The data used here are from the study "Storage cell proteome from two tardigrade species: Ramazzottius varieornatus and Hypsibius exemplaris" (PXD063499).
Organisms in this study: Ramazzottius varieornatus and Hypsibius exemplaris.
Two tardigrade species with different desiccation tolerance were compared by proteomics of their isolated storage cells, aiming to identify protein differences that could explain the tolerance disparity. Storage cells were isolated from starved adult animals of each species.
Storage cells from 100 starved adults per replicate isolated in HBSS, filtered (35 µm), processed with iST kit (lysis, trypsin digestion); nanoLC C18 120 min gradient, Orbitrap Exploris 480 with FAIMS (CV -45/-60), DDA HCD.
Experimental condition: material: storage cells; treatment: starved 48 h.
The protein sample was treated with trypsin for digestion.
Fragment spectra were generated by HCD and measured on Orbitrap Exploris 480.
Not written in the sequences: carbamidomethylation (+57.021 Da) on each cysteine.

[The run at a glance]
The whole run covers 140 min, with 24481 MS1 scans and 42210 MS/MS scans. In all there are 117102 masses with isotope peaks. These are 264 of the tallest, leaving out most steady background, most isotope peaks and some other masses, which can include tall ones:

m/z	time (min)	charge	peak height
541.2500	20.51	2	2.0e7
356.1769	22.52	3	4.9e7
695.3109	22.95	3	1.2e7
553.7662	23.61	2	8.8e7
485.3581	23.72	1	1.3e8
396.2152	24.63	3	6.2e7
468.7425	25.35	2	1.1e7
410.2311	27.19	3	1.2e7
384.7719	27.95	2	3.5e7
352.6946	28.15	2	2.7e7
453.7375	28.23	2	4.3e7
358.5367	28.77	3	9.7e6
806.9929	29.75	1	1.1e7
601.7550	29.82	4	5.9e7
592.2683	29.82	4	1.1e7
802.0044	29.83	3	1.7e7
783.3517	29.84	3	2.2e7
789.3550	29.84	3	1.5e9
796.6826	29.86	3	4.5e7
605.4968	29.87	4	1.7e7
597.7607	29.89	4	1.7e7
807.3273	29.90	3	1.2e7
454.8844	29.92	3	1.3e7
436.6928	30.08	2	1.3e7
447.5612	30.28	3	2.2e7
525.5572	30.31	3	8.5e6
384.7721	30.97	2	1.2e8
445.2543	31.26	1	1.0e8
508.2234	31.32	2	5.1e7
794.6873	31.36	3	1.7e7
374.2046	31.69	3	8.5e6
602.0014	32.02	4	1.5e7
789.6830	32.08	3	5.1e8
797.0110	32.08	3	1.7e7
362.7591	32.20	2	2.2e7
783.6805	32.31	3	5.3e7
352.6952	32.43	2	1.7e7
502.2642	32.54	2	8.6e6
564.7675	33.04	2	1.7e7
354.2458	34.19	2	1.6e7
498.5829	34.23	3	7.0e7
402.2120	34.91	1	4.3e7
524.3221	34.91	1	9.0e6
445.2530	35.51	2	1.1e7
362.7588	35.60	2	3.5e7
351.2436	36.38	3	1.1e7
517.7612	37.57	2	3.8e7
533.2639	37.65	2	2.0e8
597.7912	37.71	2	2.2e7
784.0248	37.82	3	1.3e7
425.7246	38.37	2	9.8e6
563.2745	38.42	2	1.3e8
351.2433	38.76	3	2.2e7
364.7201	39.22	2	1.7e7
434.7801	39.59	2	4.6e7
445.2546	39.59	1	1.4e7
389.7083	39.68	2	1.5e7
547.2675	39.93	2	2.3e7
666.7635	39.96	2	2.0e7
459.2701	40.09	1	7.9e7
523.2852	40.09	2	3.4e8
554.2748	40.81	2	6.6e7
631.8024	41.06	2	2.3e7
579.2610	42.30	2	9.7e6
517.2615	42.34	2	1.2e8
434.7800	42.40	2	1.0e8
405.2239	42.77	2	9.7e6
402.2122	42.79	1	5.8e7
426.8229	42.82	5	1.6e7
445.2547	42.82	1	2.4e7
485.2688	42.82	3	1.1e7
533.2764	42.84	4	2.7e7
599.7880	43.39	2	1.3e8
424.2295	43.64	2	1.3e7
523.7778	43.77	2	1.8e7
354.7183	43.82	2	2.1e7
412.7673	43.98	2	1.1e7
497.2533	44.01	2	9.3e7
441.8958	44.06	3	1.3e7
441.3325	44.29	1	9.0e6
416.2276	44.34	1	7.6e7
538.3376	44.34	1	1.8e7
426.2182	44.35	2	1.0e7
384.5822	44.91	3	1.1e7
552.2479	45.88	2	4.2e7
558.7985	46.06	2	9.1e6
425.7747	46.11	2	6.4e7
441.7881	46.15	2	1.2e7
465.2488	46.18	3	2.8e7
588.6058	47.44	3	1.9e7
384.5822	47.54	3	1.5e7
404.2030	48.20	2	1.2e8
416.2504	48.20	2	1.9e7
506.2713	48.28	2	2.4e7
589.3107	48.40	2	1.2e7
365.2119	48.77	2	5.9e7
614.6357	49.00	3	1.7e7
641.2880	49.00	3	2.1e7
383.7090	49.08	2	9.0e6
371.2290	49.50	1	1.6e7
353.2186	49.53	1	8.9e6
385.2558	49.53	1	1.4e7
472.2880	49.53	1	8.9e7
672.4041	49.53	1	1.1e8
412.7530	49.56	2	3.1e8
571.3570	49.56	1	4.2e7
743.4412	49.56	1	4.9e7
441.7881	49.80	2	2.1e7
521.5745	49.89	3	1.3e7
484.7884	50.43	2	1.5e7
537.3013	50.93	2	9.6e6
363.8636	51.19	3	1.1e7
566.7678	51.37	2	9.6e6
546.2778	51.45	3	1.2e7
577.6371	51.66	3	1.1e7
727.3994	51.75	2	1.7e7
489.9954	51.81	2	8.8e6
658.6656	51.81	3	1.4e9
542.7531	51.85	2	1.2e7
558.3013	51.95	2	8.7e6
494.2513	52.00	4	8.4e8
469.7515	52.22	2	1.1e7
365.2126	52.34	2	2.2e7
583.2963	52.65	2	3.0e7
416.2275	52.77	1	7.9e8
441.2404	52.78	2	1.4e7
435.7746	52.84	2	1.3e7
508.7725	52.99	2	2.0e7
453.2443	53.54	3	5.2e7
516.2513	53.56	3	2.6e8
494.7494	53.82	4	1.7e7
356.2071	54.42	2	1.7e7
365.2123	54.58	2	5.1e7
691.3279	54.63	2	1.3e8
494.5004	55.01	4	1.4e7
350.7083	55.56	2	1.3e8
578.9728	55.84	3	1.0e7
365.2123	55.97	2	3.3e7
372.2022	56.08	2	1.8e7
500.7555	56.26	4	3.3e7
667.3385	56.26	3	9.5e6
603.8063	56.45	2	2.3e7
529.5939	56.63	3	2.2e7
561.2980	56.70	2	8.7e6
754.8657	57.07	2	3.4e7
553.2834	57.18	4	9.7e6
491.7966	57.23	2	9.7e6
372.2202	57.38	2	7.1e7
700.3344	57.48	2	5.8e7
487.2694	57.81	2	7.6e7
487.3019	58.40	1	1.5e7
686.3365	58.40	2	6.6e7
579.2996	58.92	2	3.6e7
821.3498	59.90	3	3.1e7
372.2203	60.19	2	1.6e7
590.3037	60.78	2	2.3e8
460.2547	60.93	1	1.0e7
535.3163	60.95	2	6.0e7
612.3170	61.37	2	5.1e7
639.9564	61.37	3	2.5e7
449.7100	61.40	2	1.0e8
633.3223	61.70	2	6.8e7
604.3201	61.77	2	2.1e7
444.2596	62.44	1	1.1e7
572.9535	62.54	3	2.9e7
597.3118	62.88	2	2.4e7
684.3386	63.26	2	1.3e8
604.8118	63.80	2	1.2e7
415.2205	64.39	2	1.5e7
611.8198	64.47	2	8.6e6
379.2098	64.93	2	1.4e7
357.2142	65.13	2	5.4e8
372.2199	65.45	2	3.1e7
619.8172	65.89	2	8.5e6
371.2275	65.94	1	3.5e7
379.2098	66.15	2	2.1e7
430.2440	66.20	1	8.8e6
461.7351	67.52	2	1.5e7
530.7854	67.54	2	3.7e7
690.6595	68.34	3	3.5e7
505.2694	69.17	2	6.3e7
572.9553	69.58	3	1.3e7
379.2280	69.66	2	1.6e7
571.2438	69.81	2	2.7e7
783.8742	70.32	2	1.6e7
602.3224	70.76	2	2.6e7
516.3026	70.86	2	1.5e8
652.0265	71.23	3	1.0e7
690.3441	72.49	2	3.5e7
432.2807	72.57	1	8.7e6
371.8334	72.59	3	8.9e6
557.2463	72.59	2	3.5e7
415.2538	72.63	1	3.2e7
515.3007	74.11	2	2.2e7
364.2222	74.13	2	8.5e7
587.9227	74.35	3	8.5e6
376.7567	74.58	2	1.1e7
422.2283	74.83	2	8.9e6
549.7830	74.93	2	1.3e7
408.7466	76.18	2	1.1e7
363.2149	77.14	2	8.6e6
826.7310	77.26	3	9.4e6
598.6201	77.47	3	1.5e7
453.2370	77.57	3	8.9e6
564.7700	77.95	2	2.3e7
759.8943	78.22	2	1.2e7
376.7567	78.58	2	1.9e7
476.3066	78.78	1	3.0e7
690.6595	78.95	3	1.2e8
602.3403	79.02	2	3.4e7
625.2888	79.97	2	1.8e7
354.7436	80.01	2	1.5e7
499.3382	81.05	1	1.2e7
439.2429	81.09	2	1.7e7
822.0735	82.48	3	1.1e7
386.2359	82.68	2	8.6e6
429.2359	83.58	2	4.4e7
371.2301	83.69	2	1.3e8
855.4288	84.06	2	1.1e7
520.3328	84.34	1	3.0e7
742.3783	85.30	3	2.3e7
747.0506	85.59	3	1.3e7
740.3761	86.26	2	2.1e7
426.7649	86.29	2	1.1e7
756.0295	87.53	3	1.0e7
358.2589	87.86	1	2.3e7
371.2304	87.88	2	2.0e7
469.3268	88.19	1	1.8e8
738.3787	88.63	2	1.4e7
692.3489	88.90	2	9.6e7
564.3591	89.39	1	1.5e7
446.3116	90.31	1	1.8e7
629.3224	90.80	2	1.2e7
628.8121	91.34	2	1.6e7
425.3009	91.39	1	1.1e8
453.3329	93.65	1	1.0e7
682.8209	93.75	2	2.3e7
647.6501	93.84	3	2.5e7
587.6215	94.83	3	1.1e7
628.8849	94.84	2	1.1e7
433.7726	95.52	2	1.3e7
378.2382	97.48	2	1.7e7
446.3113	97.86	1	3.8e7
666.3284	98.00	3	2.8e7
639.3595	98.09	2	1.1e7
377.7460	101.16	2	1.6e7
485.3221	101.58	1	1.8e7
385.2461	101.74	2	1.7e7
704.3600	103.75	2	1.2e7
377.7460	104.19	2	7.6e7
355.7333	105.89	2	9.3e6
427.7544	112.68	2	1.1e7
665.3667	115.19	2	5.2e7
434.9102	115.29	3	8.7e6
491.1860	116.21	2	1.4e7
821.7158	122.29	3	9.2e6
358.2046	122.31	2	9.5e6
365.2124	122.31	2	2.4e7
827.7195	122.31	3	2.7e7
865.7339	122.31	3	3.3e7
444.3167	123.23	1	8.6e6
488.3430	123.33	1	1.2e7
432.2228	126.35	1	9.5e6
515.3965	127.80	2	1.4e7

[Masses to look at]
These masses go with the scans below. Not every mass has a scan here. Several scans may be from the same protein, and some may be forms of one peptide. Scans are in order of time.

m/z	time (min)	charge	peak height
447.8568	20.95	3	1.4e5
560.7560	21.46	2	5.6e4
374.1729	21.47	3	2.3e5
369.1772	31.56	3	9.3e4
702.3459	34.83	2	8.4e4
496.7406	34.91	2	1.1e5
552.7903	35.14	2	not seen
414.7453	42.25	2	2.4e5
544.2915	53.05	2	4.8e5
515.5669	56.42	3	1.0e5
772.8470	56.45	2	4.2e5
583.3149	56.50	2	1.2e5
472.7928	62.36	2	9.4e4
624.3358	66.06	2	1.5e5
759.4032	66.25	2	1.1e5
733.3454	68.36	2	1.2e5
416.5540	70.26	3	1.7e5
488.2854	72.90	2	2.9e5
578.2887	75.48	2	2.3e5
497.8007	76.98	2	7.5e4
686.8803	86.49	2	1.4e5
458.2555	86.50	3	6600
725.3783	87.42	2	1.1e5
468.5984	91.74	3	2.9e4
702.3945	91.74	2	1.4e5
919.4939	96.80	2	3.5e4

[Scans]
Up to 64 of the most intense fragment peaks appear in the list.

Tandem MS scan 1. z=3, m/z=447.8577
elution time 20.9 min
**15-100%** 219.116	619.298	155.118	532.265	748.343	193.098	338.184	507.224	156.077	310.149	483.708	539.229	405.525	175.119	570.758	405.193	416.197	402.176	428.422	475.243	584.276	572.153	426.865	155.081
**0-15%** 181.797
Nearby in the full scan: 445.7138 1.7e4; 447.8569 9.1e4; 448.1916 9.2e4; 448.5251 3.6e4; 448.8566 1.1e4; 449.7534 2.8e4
Candidates: {"M[Oxidation]VEAM[Oxidation]ESGHYR": 0.99}
Assigned peaks: 175.119 y1 | 219.116 a2 | 310.149 y5^2 | 338.184 y2 | 475.243 y3 | 483.708 y8^2 | 532.265 y4 | 539.229 y9-H2O^2 | 619.298 y5 | 748.343 y6

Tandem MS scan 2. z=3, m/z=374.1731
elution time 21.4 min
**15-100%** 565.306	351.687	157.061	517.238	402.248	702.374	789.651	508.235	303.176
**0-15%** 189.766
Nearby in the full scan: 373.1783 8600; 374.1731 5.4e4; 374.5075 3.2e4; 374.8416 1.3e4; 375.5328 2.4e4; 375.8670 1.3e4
Candidates: {"SDDTHYVQR": 0.99}
Assigned peaks: 303.176 y2 | 351.687 y5^2 | 402.248 y3 | 508.235 y8-H2O^2 | 517.238 y8^2 | 565.306 y4 | 702.374 y5

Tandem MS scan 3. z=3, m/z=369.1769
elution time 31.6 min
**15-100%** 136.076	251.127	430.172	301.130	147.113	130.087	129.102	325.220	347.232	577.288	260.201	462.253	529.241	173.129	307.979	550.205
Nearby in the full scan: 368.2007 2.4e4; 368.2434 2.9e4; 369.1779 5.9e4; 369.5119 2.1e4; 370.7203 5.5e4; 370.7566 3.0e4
Candidates: {"YHEVDDSLK": 0.99}
Assigned peaks: 129.102 y1-H2O | 130.087 y1-NH3 | 136.076 immonium Y | 147.113 y1 | 260.201 y2 | 301.130 b2 | 347.232 y3 | 430.172 b3 | 462.253 y4 | 529.241 b4 | 577.288 y5

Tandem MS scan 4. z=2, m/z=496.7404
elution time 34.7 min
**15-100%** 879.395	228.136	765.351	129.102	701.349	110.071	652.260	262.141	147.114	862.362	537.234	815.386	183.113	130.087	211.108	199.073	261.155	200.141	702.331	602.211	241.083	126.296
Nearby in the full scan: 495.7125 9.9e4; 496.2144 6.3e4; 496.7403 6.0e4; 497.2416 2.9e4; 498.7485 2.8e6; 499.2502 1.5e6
Candidates: {"INLDM[Oxidation]ENK": 0.99}
Assigned peaks: 129.102 y1-H2O | 130.087 y1-NH3 | 147.114 y1 | 200.141 a2 | 211.108 b2-NH3 | 228.136 b2 | 261.155 y2 | 537.234 y4 | 652.260 y5 | 701.349 y6-CH4SO | 765.351 y6 | 862.362 y7-NH3 | 879.395 y7

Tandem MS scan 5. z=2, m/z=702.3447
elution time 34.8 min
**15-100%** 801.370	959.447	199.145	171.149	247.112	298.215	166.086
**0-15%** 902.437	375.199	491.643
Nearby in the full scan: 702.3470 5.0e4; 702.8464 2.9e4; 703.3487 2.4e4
Candidates: {"VVVM[Oxidation]GTPAEEGGGGK": 0.90}
Assigned peaks: 171.149 a2 | 199.145 b2 | 247.112 internal VM[Oxidation] | 298.215 b3 | 375.199 y5 | 801.370 y9 | 902.437 y10 | 959.447 y11

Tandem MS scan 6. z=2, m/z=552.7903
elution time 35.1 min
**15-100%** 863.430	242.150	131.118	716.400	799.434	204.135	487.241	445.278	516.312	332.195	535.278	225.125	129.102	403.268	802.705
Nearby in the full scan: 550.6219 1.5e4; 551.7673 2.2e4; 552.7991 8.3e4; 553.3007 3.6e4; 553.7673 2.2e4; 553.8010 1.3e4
Candidates: {"LQM[Oxidation]AEALQGK": 0.99}
Assigned peaks: 129.102 y1-H2O | 204.135 y2 | 225.125 b2-NH3 | 242.150 b2 | 332.195 y3 | 445.278 y4 | 487.241 y9-H2O^2 | 516.312 y5 | 716.400 y7 | 799.434 y8-CH4SO | 863.430 y8

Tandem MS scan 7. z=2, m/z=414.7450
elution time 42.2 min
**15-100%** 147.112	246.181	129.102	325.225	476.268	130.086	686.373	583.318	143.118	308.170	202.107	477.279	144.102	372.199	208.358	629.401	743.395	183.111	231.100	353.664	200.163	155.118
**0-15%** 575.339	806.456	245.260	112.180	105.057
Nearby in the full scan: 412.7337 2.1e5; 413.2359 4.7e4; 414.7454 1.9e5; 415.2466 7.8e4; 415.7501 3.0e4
Candidates: unidentified

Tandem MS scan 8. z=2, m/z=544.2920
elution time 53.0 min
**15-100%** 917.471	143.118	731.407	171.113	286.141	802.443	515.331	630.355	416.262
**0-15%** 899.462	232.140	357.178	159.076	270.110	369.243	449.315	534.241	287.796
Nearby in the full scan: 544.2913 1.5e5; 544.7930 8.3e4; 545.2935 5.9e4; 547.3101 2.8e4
Candidates: {"AVDATDVAIGR": 0.99}
Assigned peaks: 143.118 a2 | 171.113 b2 | 232.140 y2 | 286.141 b3 | 357.178 b4 | 416.262 y4 | 515.331 y5 | 630.355 y6 | 731.407 y7 | 802.443 y8 | 899.462 y9-H2O | 917.471 y9

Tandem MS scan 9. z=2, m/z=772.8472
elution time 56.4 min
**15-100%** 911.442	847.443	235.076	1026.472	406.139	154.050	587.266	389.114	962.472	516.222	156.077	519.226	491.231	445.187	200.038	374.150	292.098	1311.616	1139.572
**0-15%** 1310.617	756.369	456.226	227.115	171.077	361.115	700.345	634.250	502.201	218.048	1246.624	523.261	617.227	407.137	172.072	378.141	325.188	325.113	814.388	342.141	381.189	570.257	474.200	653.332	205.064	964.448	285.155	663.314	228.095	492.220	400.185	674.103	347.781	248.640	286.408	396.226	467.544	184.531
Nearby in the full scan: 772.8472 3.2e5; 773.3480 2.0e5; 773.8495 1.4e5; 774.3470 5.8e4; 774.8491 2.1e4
Candidates: {"SM[Oxidation]GNIDPNLAAAM[Oxidation]AH": 0.99}
Assigned peaks: 156.077 y1 | 171.077 b2-CH4SO | 172.072 internal GN | 205.064 internal M[Oxidation]G | 227.115 y2 | 235.076 b2 | 285.155 internal GNI | 292.098 b3 | 325.188 internal PNL | 342.141 b4-CH4SO | 374.150 y3 | 381.189 y4-CH4SO | 389.114 b4-NH3 | 396.226 internal PNLA | 400.185 internal GNID | 406.139 b4 | 445.187 y4 | 456.226 y9^2 | 491.231 a5 | 502.201 b5-NH3 | 516.222 y5 | 519.226 b5 | 523.261 y6-CH4SO | 570.257 b6-CH4SO | 587.266 y6 | 617.227 b6-NH3 | 634.250 b6 | 700.345 y7 | 814.388 y8 | 847.443 y9-CH4SO | 911.442 y9 | 962.472 y10-CH4SO | 1026.472 y10 | 1246.624 y13-CH4SO | 1310.617 y13 | 1311.616 y13 iso1

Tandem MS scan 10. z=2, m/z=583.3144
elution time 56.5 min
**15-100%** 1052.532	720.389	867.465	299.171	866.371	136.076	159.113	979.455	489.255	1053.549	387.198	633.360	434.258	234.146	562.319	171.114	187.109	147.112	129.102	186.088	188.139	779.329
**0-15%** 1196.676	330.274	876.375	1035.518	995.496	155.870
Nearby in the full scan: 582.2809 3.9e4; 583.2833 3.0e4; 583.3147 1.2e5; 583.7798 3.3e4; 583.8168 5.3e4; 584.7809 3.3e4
Candidates: {"IGQFSAQSLSK": 0.99}
Assigned peaks: 129.102 y1-H2O | 147.112 y1 | 171.114 b2 | 186.088 internal GQ | 234.146 y2 | 299.171 b3 | 434.258 y4 | 489.255 y9-H2O^2 | 562.319 y5 | 633.360 y6 | 720.389 y7 | 867.465 y8 | 995.496 y9 | 1035.518 y10-NH3 | 1052.532 y10

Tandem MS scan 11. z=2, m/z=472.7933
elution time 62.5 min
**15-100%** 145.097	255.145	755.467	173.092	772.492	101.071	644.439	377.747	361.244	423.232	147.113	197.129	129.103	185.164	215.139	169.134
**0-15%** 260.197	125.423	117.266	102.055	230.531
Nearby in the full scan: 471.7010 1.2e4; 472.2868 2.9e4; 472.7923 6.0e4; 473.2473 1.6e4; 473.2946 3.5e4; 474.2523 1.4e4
Candidates: {"TAQGLLTLK": 0.90}
Assigned peaks: 101.071 immonium Q | 129.103 y1-H2O | 145.097 a2 | 147.113 y1 | 173.092 b2 | 197.129 internal LT-H2O | 215.139 internal LT | 260.197 y2 | 361.244 y3 | 377.747 y7-H2O^2 | 644.439 y6 | 755.467 y7-NH3 | 772.492 y7

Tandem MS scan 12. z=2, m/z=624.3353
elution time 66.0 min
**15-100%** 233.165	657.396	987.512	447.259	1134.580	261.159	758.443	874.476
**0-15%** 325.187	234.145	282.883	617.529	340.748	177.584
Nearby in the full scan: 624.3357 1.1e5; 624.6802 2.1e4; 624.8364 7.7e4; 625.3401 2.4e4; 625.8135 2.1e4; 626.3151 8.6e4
Candidates: {"IFNDTPINVSK": 0.99}
Assigned peaks: 233.165 a2 | 234.145 y2 | 261.159 b2 | 325.187 internal PIN | 447.259 y4 | 657.396 y6 | 758.443 y7 | 987.512 y9 | 1134.580 y10

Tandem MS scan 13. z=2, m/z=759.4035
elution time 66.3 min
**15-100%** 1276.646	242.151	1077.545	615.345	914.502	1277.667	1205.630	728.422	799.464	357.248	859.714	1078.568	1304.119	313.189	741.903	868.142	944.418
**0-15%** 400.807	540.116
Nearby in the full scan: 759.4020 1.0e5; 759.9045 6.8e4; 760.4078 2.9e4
Candidates: {"IQAQYDAIGGGSPIK": 0.99}
Assigned peaks: 242.151 b2 | 313.189 b3 | 357.248 y3 | 615.345 y7 | 728.422 y8 | 799.464 y9 | 914.502 y10 | 1077.545 y11 | 1205.630 y12 | 1276.646 y13

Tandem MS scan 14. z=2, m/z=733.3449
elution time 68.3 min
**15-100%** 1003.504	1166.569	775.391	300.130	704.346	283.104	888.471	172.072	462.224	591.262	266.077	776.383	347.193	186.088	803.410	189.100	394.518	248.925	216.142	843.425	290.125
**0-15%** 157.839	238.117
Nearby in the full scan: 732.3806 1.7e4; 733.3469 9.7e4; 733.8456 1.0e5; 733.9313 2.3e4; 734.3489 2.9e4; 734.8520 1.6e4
Candidates: {"NGQYDLALEDAEK": 0.99}
Assigned peaks: 172.072 b2 | 186.088 internal GQ | 283.104 b3-NH3 | 300.130 b3 | 347.193 y3 | 462.224 y4 | 591.262 y5 | 704.346 y6 | 775.391 y7 | 888.471 y8 | 1003.504 y9 | 1166.569 y10

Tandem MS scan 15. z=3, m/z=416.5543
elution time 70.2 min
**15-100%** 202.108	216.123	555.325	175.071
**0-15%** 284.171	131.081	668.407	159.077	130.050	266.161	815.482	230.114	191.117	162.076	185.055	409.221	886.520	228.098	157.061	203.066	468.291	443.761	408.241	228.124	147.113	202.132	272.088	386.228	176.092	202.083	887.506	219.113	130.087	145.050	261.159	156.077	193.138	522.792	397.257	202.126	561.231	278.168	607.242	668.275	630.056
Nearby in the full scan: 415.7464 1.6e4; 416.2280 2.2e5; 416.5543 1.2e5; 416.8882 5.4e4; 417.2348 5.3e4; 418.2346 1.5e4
Candidates: {"DSSAAFLSAIHK selected as M+1": 0.99}
Assigned peaks: 130.087 y1-NH3 | 147.113 y1 | 175.071 a2 | 185.055 b2-H2O | 203.066 b2 | 230.114 internal SAA | 266.161 y2-H2O | 272.088 b3-H2O | 278.168 y5^2 | 284.171 y2 | 397.257 y3 | 408.241 y7^2 | 409.221 internal SAIH | 443.761 y8^2 | 468.291 y4 | 522.792 y10^2 | 555.325 y5 | 561.231 b6-H2O | 668.407 y6 | 815.482 y7 | 886.520 y8

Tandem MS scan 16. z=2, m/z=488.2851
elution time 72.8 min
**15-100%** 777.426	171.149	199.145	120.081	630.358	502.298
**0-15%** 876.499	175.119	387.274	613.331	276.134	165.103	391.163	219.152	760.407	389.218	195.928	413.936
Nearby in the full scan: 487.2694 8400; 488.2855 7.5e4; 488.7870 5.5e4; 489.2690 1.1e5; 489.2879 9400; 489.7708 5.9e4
Candidates: {"VVFQDIVR": 0.99}
Assigned peaks: 120.081 immonium F | 171.149 a2 | 175.119 y1 | 199.145 b2 | 276.134 internal FQ | 387.274 y3 | 389.218 y6^2 | 391.163 internal FQD | 502.298 y4 | 613.331 y5-NH3 | 630.358 y5 | 760.407 y6-NH3 | 777.426 y6 | 876.499 y7

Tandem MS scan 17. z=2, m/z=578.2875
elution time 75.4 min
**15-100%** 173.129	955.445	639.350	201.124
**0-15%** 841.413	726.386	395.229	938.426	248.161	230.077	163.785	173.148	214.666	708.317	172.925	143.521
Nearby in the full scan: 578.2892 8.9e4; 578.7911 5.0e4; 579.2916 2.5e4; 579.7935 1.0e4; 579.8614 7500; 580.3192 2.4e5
Candidates: {"SLNDSPFFTK": 0.99}
Assigned peaks: 173.129 a2 | 201.124 b2 | 230.077 internal ND | 248.161 y2 | 395.229 y3 | 639.350 y5 | 726.386 y6 | 841.413 y7 | 938.426 y8-NH3 | 955.445 y8

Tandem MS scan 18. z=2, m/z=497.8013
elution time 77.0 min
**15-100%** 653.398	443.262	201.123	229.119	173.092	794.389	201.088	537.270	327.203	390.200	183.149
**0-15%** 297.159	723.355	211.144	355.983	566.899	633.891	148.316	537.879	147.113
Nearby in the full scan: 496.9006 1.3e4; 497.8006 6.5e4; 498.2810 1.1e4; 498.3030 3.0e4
Candidates: {"DLIPLPAQK": 0.95}
Assigned peaks: 147.113 y1 | 183.149 internal IP-CO | 201.123 a2 | 211.144 internal IP | 229.119 b2 | 327.203 y6^2 | 443.262 y4 | 653.398 y6

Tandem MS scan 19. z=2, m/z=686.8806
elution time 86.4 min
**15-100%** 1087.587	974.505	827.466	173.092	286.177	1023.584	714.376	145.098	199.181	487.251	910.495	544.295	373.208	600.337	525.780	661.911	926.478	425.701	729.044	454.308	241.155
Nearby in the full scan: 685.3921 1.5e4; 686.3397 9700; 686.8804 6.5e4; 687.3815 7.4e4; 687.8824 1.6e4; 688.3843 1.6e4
Candidates: {"TAILM[Oxidation]LNLGGPEK": 0.99}
Assigned peaks: 145.098 a2 | 173.092 b2 | 286.177 b3 | 373.208 y3 | 487.251 y5 | 544.295 y10^2 | 600.337 y6 | 714.376 y7 | 827.466 y8 | 910.495 y9-CH4SO | 974.505 y9 | 1023.584 y10-CH4SO | 1087.587 y10

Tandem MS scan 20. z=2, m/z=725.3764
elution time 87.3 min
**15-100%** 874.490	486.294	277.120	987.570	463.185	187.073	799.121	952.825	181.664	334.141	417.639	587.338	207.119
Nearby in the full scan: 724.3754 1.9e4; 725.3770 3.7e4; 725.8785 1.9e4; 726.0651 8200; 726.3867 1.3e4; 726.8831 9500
Candidates: {"GEFELSVTTPEIK": 0.99}
Assigned peaks: 187.073 b2 | 277.120 internal EF | 334.141 b3 | 463.185 b4 | 486.294 y4 | 587.338 y5 | 874.490 y8 | 987.570 y9

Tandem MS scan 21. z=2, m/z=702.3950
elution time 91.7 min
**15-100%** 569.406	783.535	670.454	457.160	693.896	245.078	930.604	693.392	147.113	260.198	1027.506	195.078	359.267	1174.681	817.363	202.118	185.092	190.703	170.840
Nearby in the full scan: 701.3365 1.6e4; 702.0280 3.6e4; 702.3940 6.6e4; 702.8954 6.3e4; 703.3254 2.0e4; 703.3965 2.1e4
Candidates: {"QTDEFITPIVIK": 0.98}
Assigned peaks: 147.113 y1 | 202.118 a2 | 245.078 internal DE | 260.198 y2 | 359.267 y3 | 457.160 b4-NH3 | 569.406 y5 | 670.454 y6 | 693.392 parent-H2O^2 | 693.896 parent-H2O^2 iso1 | 783.535 y7 | 930.604 y8 | 1027.506 b9-H2O | 1174.681 y10

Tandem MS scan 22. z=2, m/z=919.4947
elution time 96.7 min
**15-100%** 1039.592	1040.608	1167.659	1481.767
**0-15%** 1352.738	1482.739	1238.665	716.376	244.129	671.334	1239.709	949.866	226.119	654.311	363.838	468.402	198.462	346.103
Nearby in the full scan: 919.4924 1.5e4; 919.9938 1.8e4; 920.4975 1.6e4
Candidates: {"AATIENAQPILQIDNAR": 0.90}
Assigned peaks: 226.119 b3-H2O | 244.129 b3 | 654.311 b7-NH3 | 671.334 b7 | 716.376 y6 | 1039.592 y9 | 1167.659 y10 | 1238.665 y11 | 1352.738 y12 | 1481.767 y13

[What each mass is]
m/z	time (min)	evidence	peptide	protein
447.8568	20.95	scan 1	M[Oxidation]VEAM[Oxidation]ESGHYR	2,3-bisphosphoglycerate-independent phosphoglycerate mutase (A0A1W0XEJ5)
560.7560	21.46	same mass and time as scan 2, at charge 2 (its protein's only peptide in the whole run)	SDDTHYVQR	Papilin (A0A1W0WZM0) (rests on one peptide)
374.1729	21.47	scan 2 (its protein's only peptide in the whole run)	SDDTHYVQR	Papilin (A0A1W0WZM0) (rests on one peptide)
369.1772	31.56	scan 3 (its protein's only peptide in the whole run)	YHEVDDSLK	Transmembrane 9 superfamily member (A0A1W0X6N6) (rests on one peptide)
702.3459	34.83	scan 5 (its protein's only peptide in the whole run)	VVVM[Oxidation]GTPAEEGGGGK	Peptidase M20 domain-containing protein 2 (A0A9X6RLY9) (rests on one peptide)
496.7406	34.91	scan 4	INLDM[Oxidation]ENK	2,3-bisphosphoglycerate-independent phosphoglycerate mutase (A0A1W0XEJ5)
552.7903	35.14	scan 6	LQM[Oxidation]AEALQGK	Eukaryotic translation initiation factor 3 subunit H (A0A1W0WHL1)
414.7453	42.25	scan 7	not assigned	-
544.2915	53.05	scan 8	AVDATDVAIGR	2,3-bisphosphoglycerate-independent phosphoglycerate mutase (A0A1W0XEJ5)
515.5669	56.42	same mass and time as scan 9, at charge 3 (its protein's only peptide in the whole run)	SM[Oxidation]GNIDPNLAAAM[Oxidation]AH	Uncharacterized protein (A0A1W0WCA9) (rests on one peptide)
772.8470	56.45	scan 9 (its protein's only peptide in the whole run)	SM[Oxidation]GNIDPNLAAAM[Oxidation]AH	Uncharacterized protein (A0A1W0WCA9) (rests on one peptide)
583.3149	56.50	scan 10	IGQFSAQSLSK	Eukaryotic translation initiation factor 3 subunit H (A0A1W0WHL1)
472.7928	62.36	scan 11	TAQGLLTLK	Eukaryotic translation initiation factor 3 subunit H (A0A1W0WHL1)
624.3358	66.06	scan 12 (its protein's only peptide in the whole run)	IFNDTPINVSK	Coatomer subunit gamma (A0A9X6NGG2) (rests on one peptide)
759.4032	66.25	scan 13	IQAQYDAIGGGSPIK	Ferrochelatase (A0A1W0WWA8)
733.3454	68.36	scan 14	NGQYDLALEDAEK	Stress-induced-phosphoprotein 1 (A0A1W0W9P3)
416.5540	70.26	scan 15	DSSAAFLSAIHK selected as M+1	Eukaryotic translation initiation factor 3 subunit H (A0A1W0WHL1)
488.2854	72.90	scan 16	VVFQDIVR	2,3-bisphosphoglycerate-independent phosphoglycerate mutase (A0A1W0XEJ5)
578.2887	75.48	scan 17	SLNDSPFFTK	Ferrochelatase (A0A1W0WWA8)
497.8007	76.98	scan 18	DLIPLPAQK	Ferrochelatase (A0A1W0WWA8)
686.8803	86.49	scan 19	TAILM[Oxidation]LNLGGPEK	Ferrochelatase (A0A1W0WWA8)
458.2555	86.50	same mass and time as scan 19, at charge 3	TAILM[Oxidation]LNLGGPEK	Ferrochelatase (A0A1W0WWA8)
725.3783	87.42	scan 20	GEFELSVTTPEIK	Transmembrane emp24 domain-containing protein 10 (A0A9X6NDX0)
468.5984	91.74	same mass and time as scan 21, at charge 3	QTDEFITPIVIK	2,3-bisphosphoglycerate-independent phosphoglycerate mutase (A0A1W0XEJ5)
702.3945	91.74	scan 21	QTDEFITPIVIK	2,3-bisphosphoglycerate-independent phosphoglycerate mutase (A0A1W0XEJ5)
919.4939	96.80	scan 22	AATIENAQPILQIDNAR	-

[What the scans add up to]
- Scans 1, 4, 8, 16 and 21: 5 peptides of 2,3-bisphosphoglycerate-independent phosphoglycerate mutase (BV898_00053, A0A1W0XEJ5). These scans cover residues 78-93, 240-251, 387-397 and 421-431 of its 524 residues.
- Scans 6, 10, 11 and 15: 4 peptides of Eukaryotic translation initiation factor 3 subunit H (BV898_11178, A0A1W0WHL1). These scans cover residues 138-146, 310-330 and 333-344 of its 350 residues.
- Scans 13, 17, 18 and 19: 4 peptides of Ferrochelatase (BV898_06459, A0A1W0WWA8). These scans cover residues 32-44, 60-68, 82-96 and 332-341 of its 389 residues.